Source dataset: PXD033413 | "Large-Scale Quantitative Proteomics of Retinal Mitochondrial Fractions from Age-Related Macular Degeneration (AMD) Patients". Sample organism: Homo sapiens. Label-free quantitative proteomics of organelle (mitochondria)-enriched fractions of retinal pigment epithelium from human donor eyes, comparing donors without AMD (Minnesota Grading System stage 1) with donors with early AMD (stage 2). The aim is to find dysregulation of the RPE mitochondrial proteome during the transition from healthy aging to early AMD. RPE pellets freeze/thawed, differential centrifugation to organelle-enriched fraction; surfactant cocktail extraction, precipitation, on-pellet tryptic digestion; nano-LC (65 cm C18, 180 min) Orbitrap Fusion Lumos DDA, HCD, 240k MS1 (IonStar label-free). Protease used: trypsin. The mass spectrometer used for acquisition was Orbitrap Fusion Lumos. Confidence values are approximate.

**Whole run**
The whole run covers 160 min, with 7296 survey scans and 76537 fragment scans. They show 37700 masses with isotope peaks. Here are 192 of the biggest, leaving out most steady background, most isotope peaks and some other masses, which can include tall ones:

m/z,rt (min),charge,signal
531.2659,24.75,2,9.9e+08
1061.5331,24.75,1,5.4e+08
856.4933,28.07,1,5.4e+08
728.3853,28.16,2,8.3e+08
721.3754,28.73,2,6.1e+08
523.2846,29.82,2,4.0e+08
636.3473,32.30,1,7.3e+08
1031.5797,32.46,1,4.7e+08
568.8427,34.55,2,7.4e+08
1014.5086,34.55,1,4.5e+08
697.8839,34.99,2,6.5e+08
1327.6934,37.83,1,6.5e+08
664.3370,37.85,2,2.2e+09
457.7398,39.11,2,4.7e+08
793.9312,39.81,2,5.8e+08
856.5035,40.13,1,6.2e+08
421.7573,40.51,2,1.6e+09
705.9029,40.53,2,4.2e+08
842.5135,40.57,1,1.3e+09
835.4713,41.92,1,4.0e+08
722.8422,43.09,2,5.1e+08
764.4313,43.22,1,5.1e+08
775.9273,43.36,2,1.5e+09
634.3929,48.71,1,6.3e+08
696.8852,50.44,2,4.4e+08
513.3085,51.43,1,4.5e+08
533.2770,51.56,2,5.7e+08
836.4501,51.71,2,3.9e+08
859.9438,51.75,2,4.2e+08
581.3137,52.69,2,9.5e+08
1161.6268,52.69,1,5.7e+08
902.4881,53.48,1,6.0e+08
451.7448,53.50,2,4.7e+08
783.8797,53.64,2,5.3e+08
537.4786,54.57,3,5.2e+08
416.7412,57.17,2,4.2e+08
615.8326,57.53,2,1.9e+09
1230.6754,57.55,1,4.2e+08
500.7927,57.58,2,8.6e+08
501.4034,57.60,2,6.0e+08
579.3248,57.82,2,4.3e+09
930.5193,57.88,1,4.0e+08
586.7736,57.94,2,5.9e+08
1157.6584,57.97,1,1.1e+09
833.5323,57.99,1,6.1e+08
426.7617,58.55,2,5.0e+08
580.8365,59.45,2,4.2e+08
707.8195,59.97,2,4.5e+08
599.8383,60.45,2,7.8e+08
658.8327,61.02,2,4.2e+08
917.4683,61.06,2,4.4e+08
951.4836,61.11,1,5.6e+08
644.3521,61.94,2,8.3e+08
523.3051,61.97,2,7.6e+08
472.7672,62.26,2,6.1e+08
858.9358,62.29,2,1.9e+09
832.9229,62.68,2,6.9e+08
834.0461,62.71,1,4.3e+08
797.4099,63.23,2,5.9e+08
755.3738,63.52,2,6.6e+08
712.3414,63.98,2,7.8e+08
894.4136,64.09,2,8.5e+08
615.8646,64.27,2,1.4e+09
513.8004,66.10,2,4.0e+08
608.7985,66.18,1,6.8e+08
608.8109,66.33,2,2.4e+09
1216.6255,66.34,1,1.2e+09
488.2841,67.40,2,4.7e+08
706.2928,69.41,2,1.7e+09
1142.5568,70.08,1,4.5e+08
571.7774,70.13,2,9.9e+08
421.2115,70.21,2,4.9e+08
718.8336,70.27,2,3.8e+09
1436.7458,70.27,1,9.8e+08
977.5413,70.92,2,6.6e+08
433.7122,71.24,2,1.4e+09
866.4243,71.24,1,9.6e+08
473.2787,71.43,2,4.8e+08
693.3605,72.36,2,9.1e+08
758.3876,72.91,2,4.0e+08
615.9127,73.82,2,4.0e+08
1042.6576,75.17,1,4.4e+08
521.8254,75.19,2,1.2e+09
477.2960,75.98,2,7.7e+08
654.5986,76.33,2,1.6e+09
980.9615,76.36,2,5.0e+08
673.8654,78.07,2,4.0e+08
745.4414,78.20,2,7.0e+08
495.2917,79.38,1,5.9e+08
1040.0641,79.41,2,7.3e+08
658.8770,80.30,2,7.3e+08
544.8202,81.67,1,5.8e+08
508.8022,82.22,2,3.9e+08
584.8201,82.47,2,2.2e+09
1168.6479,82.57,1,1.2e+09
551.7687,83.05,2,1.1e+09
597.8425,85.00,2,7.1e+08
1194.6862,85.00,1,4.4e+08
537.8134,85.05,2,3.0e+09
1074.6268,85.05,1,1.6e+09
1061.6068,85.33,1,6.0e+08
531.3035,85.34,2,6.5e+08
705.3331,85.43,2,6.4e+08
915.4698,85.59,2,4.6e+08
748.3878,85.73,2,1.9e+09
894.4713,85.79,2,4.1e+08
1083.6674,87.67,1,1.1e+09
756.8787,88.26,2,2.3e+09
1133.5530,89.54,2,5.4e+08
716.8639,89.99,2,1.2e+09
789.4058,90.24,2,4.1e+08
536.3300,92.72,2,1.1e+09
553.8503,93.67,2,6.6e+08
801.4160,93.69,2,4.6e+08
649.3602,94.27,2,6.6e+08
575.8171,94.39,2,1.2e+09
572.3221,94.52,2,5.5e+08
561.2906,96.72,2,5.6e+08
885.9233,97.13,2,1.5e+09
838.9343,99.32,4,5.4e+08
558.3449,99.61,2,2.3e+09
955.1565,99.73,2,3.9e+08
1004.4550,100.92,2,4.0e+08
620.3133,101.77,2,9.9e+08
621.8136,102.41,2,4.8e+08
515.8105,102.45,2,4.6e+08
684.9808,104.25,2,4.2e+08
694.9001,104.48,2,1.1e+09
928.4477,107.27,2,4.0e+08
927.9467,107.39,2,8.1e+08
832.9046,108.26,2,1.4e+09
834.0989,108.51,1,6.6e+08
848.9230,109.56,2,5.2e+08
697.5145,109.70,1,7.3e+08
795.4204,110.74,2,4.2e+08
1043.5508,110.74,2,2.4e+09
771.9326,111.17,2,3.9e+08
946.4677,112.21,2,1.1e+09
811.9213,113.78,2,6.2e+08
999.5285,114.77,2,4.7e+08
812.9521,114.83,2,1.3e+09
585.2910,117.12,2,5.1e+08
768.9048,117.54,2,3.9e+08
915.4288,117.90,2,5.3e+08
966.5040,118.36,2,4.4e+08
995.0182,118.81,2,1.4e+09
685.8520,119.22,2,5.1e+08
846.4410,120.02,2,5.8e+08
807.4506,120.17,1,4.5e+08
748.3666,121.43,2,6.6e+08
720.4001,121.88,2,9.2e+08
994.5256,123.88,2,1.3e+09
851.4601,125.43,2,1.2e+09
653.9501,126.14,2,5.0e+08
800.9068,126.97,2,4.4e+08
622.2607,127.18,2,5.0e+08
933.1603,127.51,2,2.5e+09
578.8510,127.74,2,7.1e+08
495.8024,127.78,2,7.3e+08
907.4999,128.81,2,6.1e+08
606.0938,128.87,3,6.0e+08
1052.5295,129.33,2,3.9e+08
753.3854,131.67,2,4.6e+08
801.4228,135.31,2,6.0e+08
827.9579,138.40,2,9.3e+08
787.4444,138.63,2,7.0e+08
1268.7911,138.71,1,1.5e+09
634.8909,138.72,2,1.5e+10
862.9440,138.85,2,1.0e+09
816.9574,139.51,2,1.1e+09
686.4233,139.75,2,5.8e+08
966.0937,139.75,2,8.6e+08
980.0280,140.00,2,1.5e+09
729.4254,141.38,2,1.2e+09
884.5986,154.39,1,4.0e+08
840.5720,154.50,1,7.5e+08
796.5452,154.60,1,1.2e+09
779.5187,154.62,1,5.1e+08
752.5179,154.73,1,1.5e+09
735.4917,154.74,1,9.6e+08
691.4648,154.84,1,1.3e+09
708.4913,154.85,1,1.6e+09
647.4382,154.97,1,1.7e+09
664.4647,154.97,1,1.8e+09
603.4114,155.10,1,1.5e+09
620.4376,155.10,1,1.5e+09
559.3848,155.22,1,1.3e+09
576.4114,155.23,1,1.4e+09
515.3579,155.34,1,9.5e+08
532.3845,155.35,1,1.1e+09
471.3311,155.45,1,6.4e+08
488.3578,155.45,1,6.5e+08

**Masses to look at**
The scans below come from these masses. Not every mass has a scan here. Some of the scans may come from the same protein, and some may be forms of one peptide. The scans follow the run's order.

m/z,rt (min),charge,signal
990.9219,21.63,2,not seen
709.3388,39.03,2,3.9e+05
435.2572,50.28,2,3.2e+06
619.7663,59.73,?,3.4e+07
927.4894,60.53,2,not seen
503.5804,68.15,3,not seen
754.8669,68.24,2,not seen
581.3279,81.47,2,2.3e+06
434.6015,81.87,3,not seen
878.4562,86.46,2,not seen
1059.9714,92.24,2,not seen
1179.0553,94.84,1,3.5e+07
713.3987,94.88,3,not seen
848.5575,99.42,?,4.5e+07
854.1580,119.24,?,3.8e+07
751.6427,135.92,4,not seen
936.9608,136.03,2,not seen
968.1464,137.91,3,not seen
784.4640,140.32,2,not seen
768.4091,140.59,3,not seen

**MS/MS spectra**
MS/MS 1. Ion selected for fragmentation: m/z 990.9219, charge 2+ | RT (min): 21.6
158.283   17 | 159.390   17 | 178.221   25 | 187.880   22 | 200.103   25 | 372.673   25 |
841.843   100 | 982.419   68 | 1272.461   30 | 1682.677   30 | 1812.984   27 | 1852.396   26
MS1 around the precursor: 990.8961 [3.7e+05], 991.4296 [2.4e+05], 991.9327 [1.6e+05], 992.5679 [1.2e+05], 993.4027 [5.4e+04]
Peak labels: 200.103 is b2, 841.843 is y14++, 982.419 is precursor-NH3++, 1272.461 is y10, 1682.677 is y14
Match: QAVPQANHTESC(+57.02)HEC(+57.02)GR [about even, 60%]; alternatively other [about even, 40%]
Source protein: Pleckstrin homology domain-containing family A member 7 (PLEKHA7, Q6IQ23), if the peptide is right

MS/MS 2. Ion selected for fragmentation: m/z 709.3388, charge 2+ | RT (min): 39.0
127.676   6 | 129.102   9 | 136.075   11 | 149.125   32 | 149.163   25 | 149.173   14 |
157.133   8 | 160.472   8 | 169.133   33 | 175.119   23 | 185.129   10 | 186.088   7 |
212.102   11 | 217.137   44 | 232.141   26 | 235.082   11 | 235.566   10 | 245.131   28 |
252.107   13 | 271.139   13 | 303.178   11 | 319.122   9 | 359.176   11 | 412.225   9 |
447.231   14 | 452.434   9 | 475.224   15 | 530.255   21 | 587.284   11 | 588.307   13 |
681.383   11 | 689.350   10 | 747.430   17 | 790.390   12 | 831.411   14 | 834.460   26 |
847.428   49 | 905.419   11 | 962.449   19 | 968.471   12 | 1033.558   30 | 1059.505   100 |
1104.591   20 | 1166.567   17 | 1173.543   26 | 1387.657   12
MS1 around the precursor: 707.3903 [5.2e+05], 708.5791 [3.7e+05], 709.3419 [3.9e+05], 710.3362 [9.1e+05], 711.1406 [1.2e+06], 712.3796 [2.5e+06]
Peak labels: 175.119 is y1, 212.102 is NP internal, 217.137 is a2, 232.141 is y2, 245.131 is b2, 359.176 is b3, 475.224 is y4, 530.255 is y10++, 587.284 is y11++, 588.307 is y5, 689.350 is y6, 847.428 is y8, 962.449 is y9, 1059.505 is y10, 1173.543 is y11
Match: LMNPDGTTLQDGR [almost certain, 99%]
Source protein: Dedicator of cytokinesis protein 5 (DOCK5, Q9H7D0)

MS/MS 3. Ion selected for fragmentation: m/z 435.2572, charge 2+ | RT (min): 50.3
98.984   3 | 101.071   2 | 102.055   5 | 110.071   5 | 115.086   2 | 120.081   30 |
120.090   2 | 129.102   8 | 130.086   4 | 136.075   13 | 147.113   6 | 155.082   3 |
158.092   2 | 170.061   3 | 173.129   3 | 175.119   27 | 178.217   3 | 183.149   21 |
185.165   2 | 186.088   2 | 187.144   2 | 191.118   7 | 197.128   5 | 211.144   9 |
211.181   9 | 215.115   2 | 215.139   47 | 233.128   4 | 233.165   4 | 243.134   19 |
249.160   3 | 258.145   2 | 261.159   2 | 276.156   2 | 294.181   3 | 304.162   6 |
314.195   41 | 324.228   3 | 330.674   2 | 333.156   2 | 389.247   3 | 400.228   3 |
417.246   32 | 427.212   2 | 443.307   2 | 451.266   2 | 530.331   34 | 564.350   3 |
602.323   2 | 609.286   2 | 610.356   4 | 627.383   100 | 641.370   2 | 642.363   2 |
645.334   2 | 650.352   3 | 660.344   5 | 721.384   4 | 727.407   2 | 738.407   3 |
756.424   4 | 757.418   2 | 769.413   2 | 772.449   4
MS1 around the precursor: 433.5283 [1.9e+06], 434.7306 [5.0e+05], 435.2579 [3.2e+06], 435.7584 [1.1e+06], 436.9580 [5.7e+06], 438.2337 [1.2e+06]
Peak labels: 102.055 is immonium E, 158.092 is y1-NH3, 175.119 is y1, 183.149 is PL-CO internal, 211.144 is PL internal, 215.139 is a2, 243.134 is b2, 304.162 is y2, 314.195 is y5++, 324.228 is PLL internal, 417.246 is y3, 530.331 is y4, 610.356 is y5-NH3, 627.383 is y5, 756.424 is y6
Match: LEPLLER [almost certain, 99%]
Source protein: Dedicator of cytokinesis protein 5 (DOCK5, Q9H7D0) (or a close relative)

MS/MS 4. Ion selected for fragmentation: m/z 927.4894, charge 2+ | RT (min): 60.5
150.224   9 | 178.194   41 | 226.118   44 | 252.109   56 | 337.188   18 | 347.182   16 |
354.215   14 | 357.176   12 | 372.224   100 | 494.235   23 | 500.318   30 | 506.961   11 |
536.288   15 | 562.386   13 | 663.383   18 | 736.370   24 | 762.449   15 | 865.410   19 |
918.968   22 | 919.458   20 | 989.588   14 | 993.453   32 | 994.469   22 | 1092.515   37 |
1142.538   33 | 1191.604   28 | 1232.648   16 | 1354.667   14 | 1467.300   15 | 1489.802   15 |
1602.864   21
Peak labels: 226.118 is PQ internal, 252.109 is b2, 347.182 is b3-H2O, 354.215 is y3-H2O, 357.176 is NLE internal, 372.224 is y3, 494.235 is b4, 500.318 is y4, 663.383 is y5, 736.370 is b6, 762.449 is y6, 865.410 is b7, 918.968 is precursor-NH3++, 989.588 is y8, 993.453 is b8, 1092.515 is b9, 1191.604 is b10, 1354.667 is b11, 1489.802 is y12, 1602.864 is y13
Match: HNLEELEQVVYKPQK [almost certain, 99%]
Source protein: Antiviral innate immune response receptor RIG-I (RIGI, O95786)

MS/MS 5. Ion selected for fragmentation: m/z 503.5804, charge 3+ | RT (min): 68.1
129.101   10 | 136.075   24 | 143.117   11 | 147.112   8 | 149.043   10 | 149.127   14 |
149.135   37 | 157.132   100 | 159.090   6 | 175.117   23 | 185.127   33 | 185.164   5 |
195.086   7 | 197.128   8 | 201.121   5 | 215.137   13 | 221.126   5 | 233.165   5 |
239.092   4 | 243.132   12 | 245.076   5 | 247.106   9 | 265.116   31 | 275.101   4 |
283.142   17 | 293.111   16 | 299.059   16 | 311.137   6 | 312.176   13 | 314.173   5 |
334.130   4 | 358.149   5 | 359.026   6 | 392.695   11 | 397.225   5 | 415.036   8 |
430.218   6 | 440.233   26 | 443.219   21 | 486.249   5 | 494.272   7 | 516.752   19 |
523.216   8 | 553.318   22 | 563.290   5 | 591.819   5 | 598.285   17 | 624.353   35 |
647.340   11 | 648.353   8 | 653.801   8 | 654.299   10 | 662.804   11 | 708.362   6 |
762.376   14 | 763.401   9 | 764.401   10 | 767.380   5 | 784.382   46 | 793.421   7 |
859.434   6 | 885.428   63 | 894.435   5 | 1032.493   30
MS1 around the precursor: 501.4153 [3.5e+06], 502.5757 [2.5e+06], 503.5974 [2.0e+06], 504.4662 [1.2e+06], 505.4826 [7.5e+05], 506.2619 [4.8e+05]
Peak labels: 136.075 is immonium Y, 157.132 is a2, 175.117 is y1, 185.127 is b2, 215.137 is LE-CO internal, 243.132 is LE internal, 265.116 is EY-CO internal, 275.101 is EY-H2O internal, 283.142 is YF-CO internal, 293.111 is EY internal, 311.137 is YF internal, 312.176 is y2, 314.173 is b3, 392.695 is y6++, 440.233 is y3, 443.219 is y7++, 516.752 is y8++, 553.318 is y4, 598.285 is y9++, 624.353 is y5, 653.801 is y10-H2O++, 654.299 is y10-H2O++ isotope, 662.804 is y10++, 784.382 is y6, 885.428 is y7, 1032.493 is y8
Match: ALEYFTC(+57.02)ALQHR [almost certain, 99%]
Source protein: Superkiller complex protein 3 (SKIC3, Q6PGP7)

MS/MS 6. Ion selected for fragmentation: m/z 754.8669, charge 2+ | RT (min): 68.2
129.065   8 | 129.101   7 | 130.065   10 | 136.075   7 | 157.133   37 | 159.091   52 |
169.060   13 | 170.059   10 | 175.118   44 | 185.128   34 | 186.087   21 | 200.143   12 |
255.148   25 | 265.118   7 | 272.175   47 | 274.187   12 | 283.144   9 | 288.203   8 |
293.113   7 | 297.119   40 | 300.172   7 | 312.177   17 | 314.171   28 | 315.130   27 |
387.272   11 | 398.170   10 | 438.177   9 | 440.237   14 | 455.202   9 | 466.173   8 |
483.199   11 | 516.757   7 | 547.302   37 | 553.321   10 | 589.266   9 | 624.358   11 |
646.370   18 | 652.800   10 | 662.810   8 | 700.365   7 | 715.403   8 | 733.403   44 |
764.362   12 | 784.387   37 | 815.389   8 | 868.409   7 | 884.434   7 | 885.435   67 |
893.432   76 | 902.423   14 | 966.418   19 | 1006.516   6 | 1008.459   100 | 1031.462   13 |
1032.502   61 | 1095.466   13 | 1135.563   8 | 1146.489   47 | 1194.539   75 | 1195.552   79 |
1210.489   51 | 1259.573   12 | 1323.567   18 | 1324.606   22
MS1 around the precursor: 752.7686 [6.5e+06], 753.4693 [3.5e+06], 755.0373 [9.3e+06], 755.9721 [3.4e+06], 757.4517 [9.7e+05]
Same neutral mass as scan 5, at another charge and at about the same time. The peaks in common include scan 5's y3, y4, y5, y6, y7, y8, y8++ and y10++.
Peak labels: 136.075 is immonium Y, 157.133 is a2, 175.118 is y1, 185.128 is b2, 312.177 is y2, 314.171 is b3, 440.237 is y3, 516.757 is y8++, 553.321 is y4, 624.358 is y5, 662.810 is y10++, 784.387 is y6, 868.409 is y7-NH3, 885.435 is y7, 1032.502 is y8, 1195.552 is y9, 1324.606 is y10
Match: ALEYFTC(+57.02)ALQHR [almost certain, 99%]
Source protein: Superkiller complex protein 3 (SKIC3, Q6PGP7)
Another precursor seems to contribute: EGQWDC(+57.02)SVC(+57.02)LVR, charge 2, m/z 754.83; its peaks: 274.187 is y2, 315.130 is b3, 387.272 is y3, 547.302 is y4, 646.370 is y5, 733.403 is y6, 893.432 is y7, 1008.459 is y8, 1194.539 is y9

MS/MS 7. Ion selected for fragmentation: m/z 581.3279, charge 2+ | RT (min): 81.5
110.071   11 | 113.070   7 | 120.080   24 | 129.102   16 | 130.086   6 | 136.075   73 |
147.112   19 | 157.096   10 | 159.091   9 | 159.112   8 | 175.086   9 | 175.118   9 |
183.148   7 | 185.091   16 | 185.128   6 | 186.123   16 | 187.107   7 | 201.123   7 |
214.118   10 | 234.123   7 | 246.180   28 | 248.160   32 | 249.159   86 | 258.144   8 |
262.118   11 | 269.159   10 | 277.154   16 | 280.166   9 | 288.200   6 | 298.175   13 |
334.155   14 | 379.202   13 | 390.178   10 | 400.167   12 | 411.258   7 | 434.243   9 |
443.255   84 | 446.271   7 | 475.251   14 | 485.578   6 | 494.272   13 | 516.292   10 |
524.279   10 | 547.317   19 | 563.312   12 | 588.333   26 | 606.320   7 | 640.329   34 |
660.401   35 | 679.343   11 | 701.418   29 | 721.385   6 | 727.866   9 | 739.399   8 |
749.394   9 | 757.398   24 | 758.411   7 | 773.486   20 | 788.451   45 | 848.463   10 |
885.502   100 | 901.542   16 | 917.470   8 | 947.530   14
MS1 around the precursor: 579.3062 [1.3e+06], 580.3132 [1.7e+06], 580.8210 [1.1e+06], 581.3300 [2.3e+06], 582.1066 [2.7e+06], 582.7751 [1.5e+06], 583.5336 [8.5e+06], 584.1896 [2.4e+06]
Peak labels: 129.102 is y1-H2O, 130.086 is y1-NH3, 136.075 is immonium Y, 147.112 is y1, 157.096 is PS-CO internal, 185.091 is PS internal, 201.123 is SI internal, 246.180 is y2, 249.159 is a2, 277.154 is b2, 280.166 is LPS-H2O internal, 298.175 is LPS internal, 411.258 is LPSI internal, 443.255 is y8++, 475.251 is y4, 588.333 is y5, 640.329 is PSIIND internal, 701.418 is y6, 788.451 is y7, 885.502 is y8
Match: YLPSIINDVK [almost certain, 99%]
Source protein: Dedicator of cytokinesis protein 5 (DOCK5, Q9H7D0)

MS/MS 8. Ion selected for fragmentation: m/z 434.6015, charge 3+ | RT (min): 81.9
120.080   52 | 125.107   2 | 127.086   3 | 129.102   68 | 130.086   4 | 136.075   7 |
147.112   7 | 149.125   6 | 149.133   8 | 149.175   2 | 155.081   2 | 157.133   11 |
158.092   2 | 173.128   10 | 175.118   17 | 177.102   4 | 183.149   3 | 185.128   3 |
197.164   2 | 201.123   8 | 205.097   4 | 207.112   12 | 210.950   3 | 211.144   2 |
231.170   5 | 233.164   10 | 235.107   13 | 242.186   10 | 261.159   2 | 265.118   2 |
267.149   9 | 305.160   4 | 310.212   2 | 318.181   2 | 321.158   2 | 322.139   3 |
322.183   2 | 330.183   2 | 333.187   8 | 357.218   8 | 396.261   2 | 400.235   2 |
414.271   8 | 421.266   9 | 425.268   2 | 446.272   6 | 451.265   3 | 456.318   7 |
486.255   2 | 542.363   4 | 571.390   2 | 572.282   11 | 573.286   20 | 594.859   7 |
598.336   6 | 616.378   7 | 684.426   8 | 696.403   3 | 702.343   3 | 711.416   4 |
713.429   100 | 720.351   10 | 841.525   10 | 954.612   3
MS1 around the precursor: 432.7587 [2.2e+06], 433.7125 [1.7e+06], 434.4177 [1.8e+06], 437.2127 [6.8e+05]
Peak labels: 120.080 is immonium F, 127.086 is PG-CO internal, 155.081 is PG internal, 158.092 is y1-NH3, 173.128 is a2, 175.118 is y1, 201.123 is b2, 207.112 is SF-CO internal, 233.164 is FL-CO internal, 235.107 is SF internal, 242.186 is LK internal, 261.159 is FL internal, 330.183 is b3-H2O, 333.187 is y3, 357.218 is y7++, 396.261 is LKPG internal, 421.266 is y8++, 446.272 is y4, 594.859 is y11++, 616.378 is y6, 696.403 is y7-NH3, 713.429 is y7, 841.525 is y8, 954.612 is y9
Match: LSFLKPGILTGR [almost certain, 99%]
Source protein: Antiviral innate immune response receptor RIG-I (RIGI, O95786)

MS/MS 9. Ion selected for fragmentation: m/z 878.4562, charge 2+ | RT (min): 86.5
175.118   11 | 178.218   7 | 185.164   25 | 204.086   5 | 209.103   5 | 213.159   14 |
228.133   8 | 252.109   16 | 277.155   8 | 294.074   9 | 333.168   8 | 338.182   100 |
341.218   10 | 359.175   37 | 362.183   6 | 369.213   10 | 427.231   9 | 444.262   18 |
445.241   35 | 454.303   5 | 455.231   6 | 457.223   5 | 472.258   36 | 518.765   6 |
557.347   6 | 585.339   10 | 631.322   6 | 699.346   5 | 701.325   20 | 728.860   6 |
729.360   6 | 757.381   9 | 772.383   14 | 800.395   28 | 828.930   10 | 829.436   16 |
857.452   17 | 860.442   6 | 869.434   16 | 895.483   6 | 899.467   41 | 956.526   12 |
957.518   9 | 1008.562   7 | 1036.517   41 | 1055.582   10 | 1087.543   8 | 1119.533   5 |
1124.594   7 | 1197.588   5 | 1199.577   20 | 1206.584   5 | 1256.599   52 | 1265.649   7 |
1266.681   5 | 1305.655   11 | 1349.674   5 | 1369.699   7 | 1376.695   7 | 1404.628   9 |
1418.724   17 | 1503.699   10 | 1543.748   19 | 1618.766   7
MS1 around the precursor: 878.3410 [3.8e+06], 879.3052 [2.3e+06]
Peak labels: 175.118 is y1, 185.164 is a2, 213.159 is b2, 338.182 is y2, 369.213 is b4-H2O, 457.223 is GYHV internal, 518.765 is y8++, 701.325 is y5, 728.860 is y12++, 729.360 is y12++ isotope, 772.383 is y13++, 800.395 is y6, 828.930 is y14++, 829.436 is y14++ isotope, 857.452 is b8, 899.467 is y7, 956.526 is b9, 1036.517 is y8, 1055.582 is b10, 1199.577 is y9, 1256.599 is y10, 1369.699 is y11, 1418.724 is b13, 1543.748 is y13
Match: VLSSLGYHVVTFDYR [almost certain, 99%]
Source protein: Lysophosphatidylserine lipase ABHD12 (ABHD12, Q8N2K0)

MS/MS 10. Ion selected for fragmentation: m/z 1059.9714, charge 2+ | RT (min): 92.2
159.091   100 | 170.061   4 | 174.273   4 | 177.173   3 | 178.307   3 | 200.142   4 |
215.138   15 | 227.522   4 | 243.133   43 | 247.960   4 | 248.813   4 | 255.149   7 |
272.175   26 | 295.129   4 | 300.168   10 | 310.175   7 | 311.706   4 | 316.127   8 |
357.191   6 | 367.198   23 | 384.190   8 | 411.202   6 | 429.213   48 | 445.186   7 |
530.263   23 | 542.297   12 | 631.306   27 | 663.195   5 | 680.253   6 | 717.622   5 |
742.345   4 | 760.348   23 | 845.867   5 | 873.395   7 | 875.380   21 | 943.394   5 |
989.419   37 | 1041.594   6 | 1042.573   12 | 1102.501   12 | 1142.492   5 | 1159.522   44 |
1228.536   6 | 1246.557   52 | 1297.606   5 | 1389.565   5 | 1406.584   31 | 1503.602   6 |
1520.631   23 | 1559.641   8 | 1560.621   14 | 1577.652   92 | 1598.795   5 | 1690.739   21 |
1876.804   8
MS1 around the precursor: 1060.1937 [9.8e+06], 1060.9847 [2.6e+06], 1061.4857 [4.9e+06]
Peak labels: 159.091 is immonium W, 215.138 is a2, 243.133 is b2, 272.175 is WL-CO internal, 300.168 is WL internal, 310.175 is y2, 316.127 is EW internal, 357.191 is WLG internal, 367.198 is y3, 411.202 is b3-H2O, 429.213 is b3, 445.186 is LGNC(+57.02) internal, 530.263 is y4, 542.297 is b4, 631.306 is y5, 742.345 is y6-H2O, 760.348 is y6, 845.867 is y15++, 873.395 is b7, 875.380 is y7, 943.394 is b8-NH3, 989.419 is y8, 1102.501 is y9, 1142.492 is y10-NH3, 1159.522 is y10, 1228.536 is y11-H2O, 1246.557 is y11, 1389.565 is y12-NH3, 1406.584 is y12, 1503.602 is y13-NH3, 1520.631 is y13, 1559.641 is y14-H2O, 1560.621 is y14-NH3, 1577.652 is y14, 1690.739 is y15, 1876.804 is y16
Match: LEWLGNC(+57.02)SGLNDETYGYK [almost certain, 99%]
Source protein: Sodium/potassium-transporting ATPase subunit beta-1 (ATP1B1, P05026)

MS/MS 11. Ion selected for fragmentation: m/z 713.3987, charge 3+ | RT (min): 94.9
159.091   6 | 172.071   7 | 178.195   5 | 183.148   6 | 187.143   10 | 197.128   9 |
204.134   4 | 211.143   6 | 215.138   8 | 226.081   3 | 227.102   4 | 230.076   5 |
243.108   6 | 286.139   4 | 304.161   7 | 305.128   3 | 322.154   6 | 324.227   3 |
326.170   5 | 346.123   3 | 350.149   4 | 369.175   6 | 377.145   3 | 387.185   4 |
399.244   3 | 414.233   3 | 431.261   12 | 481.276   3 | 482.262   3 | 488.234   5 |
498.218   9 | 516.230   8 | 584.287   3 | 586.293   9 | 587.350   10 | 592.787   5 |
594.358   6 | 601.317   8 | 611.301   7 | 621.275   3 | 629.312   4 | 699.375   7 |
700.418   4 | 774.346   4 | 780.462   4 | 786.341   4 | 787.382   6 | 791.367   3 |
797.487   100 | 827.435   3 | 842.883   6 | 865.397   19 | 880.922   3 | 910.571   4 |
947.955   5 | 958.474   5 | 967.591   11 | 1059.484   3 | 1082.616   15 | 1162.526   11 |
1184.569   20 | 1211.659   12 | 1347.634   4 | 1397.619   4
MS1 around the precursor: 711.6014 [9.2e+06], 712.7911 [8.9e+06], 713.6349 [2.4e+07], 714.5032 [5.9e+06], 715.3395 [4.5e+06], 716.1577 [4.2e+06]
Peak labels: 204.134 is y2, 286.139 is DGL internal, 324.227 is LPL internal, 346.123 is TED internal, 369.175 is b3-NH3, 399.244 is y8++, 414.233 is y4-NH3, 431.261 is y4, 481.276 is PLGVN internal, 587.350 is y6, 594.358 is PLGVNL internal, 780.462 is y8-NH3, 797.487 is y8, 910.571 is y9, 967.591 is y10, 1082.616 is y11, 1211.659 is y12
Match: QQ(+0.98)KQAKLTEDGLPLGVNLGK [about even, 60%]; alternatively Q(+0.98)QKQAKLTEDGLPLGVNLGK [less likely, 20%]; alternatively QQKQ(+0.98)AKLTEDGLPLGVNLGK [less likely, 10%]
Source protein: Dihydroorotate dehydrogenase (quinone), mitochondrial (DHODH, Q02127)

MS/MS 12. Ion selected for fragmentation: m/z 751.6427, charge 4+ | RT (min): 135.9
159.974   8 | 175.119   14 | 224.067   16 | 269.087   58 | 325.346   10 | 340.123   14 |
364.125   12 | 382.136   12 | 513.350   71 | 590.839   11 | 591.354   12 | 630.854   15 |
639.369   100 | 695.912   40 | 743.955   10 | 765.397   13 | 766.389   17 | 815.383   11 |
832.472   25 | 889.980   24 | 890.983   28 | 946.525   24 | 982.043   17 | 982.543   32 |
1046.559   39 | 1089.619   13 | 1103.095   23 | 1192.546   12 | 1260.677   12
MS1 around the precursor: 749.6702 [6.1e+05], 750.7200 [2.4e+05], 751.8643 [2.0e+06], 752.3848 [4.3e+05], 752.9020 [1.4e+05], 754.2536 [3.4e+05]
Peak labels: no ion series assigned
Match: no confident match

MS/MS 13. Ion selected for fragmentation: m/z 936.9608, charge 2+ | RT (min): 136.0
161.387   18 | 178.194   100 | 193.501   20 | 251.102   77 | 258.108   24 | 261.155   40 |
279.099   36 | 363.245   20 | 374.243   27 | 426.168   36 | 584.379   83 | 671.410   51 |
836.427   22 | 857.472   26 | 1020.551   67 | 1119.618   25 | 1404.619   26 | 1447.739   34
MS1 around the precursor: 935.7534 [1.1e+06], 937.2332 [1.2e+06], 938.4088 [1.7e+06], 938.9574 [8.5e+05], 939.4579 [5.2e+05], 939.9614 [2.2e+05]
Peak labels: 251.102 is a2, 258.108 is EQ internal, 261.155 is y2, 279.099 is b2, 374.243 is y3, 426.168 is b3, 584.379 is y5, 671.410 is y6, 857.472 is y7, 1020.551 is y8, 1119.618 is y9, 1447.739 is y12
Match: DYFAEQVYWSPLLNK [almost certain, 99%]
Source protein: 1-phosphatidylinositol 3-phosphate 5-kinase (PIKFYVE, Q9Y2I7)

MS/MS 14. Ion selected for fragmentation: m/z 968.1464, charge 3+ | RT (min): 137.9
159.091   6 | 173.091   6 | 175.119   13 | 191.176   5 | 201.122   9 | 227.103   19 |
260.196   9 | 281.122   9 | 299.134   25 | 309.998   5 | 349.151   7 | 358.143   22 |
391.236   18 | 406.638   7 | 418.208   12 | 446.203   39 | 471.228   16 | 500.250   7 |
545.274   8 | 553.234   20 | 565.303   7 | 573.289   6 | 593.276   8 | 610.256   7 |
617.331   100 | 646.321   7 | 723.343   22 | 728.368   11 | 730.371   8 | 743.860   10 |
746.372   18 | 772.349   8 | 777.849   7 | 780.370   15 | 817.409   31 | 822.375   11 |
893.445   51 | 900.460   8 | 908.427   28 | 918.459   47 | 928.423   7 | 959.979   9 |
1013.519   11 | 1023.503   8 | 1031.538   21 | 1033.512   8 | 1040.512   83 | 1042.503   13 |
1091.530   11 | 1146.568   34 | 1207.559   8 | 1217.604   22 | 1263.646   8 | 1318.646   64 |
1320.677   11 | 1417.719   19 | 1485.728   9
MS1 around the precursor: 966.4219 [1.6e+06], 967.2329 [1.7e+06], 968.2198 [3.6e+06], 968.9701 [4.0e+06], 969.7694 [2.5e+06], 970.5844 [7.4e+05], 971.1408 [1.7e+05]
Peak labels: 173.091 is TA internal, 201.122 is VT internal, 227.103 is EP internal, 260.196 is y2, 281.122 is PSN-H2O internal, 299.134 is PSN internal, 349.151 is SNF internal, 358.143 is PEM internal, 391.236 is y3, 446.203 is FPSN internal, 471.228 is PEMI internal, 553.234 is b5, 610.256 is b6, 617.331 is y5, 646.321 is PSNFVT internal, 723.343 is b7, 728.368 is y6-H2O, 746.372 is y6, 817.409 is y7, 893.445 is b9, 918.459 is y8, 1031.538 is y9, 1040.512 is b10, 1146.568 is y10, 1217.604 is y11, 1318.646 is y12, 1417.719 is y13
Match: GETHQGIGLFPSNFVTADLTAEPEMIK [almost certain, 99%]
Source protein: Signal transducing adapter molecule 1 (STAM, Q92783)

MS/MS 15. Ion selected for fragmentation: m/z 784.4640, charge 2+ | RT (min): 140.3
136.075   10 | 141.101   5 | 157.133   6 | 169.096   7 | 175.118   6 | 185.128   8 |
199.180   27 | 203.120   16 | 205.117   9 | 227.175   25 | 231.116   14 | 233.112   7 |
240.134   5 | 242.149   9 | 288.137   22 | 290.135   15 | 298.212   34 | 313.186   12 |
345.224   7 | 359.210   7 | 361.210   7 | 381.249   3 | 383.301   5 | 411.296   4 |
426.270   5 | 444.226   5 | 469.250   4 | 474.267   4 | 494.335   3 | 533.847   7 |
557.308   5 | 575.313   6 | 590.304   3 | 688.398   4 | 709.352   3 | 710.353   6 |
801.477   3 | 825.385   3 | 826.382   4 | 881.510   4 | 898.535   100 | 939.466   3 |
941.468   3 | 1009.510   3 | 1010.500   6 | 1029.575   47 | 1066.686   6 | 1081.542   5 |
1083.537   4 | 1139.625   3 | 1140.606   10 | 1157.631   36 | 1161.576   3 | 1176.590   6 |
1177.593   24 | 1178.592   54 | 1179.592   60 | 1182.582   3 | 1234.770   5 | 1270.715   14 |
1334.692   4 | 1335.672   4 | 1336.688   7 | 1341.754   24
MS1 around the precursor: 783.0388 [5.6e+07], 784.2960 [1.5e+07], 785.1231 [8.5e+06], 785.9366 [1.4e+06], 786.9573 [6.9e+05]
Peak labels: 157.133 is IA-CO internal, 175.118 is y1, 185.128 is IA internal, 199.180 is a2, 227.175 is b2, 242.149 is LQ internal, 298.212 is b3, 313.186 is ALQ internal, 345.224 is y3, 383.301 is a4, 411.296 is b4, 426.270 is IALQ internal, 444.226 is ALQM internal, 474.267 is y4, 557.308 is y5-H2O, 575.313 is y5, 688.398 is y6, 801.477 is y7, 881.510 is y8-NH3, 898.535 is y8, 1029.575 is y9, 1139.625 is y10-H2O, 1140.606 is y10-NH3, 1157.631 is y10, 1270.715 is y11, 1341.754 is y12
Match: LIALQMPLLTEGIR [almost certain, 99%]
Source protein: Dedicator of cytokinesis protein 5 (DOCK5, Q9H7D0)

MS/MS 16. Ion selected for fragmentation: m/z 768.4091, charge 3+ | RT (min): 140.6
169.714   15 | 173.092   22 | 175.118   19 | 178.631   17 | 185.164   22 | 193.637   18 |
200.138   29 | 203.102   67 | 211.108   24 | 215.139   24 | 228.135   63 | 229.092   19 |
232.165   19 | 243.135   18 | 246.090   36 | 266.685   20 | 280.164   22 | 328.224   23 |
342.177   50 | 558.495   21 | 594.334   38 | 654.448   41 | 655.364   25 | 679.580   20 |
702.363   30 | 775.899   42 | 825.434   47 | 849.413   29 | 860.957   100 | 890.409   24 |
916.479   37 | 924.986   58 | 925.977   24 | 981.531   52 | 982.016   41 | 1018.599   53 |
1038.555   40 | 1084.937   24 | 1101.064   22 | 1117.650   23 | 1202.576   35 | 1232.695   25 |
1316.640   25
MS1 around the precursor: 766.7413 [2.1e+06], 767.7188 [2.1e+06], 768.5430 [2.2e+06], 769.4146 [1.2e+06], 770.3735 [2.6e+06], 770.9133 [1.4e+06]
Peak labels: 175.118 is y1, 200.138 is a2, 211.108 is b2-NH3, 228.135 is b2, 229.092 is NN internal, 342.177 is b3, 594.334 is y10++, 654.448 is y5, 702.363 is y12++, 775.899 is y13++, 825.434 is y14++, 860.957 is y15++, 916.479 is y16-NH3++, 924.986 is y16++, 981.531 is y17++, 1038.555 is y18++
Match: LNNLQAVFTDLSSMDLIRPR [almost certain, 99%]
Source protein: Dedicator of cytokinesis protein 5 (DOCK5, Q9H7D0)

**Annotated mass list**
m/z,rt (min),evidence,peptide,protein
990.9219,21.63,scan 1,QAVPQANHTESC(+57.02)HEC(+57.02)GR (uncertain),"PLEKHA7, if the peptide is right"
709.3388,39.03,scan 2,LMNPDGTTLQDGR,DOCK5
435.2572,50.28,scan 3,LEPLLER,DOCK5 (or a close relative)
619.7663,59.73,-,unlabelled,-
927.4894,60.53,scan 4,HNLEELEQVVYKPQK,RIGI
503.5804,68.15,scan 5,ALEYFTC(+57.02)ALQHR,SKIC3
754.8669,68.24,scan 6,ALEYFTC(+57.02)ALQHR,SKIC3
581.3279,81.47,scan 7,YLPSIINDVK,DOCK5
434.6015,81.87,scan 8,LSFLKPGILTGR,RIGI
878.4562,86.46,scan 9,VLSSLGYHVVTFDYR,ABHD12
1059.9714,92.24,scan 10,LEWLGNC(+57.02)SGLNDETYGYK,ATP1B1
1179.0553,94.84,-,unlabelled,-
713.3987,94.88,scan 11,QQ(+0.98)KQAKLTEDGLPLGVNLGK (uncertain),DHODH
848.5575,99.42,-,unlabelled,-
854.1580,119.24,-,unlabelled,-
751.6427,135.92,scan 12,unlabelled,-
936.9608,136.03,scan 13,DYFAEQVYWSPLLNK,PIKFYVE
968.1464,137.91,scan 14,GETHQGIGLFPSNFVTADLTAEPEMIK,STAM
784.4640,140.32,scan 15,LIALQMPLLTEGIR,DOCK5
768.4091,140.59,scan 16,LNNLQAVFTDLSSMDLIRPR,DOCK5

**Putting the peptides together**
- Scans 2, 3, 7, 15 and 16: 5 peptides of Dedicator of cytokinesis protein 5 (DOCK5, Q9H7D0). These scans cover residues 274-293, 554-566, 819-828, 1592-1605 and 1701-1707 of its 1870 residues. 1 of the peptides could also come from a close relative.
- Scans 4 and 8: 2 peptides of Antiviral innate immune response receptor RIG-I (RIGI, O95786). These scans cover residues 444-458 and 653-664 of its 925 residues.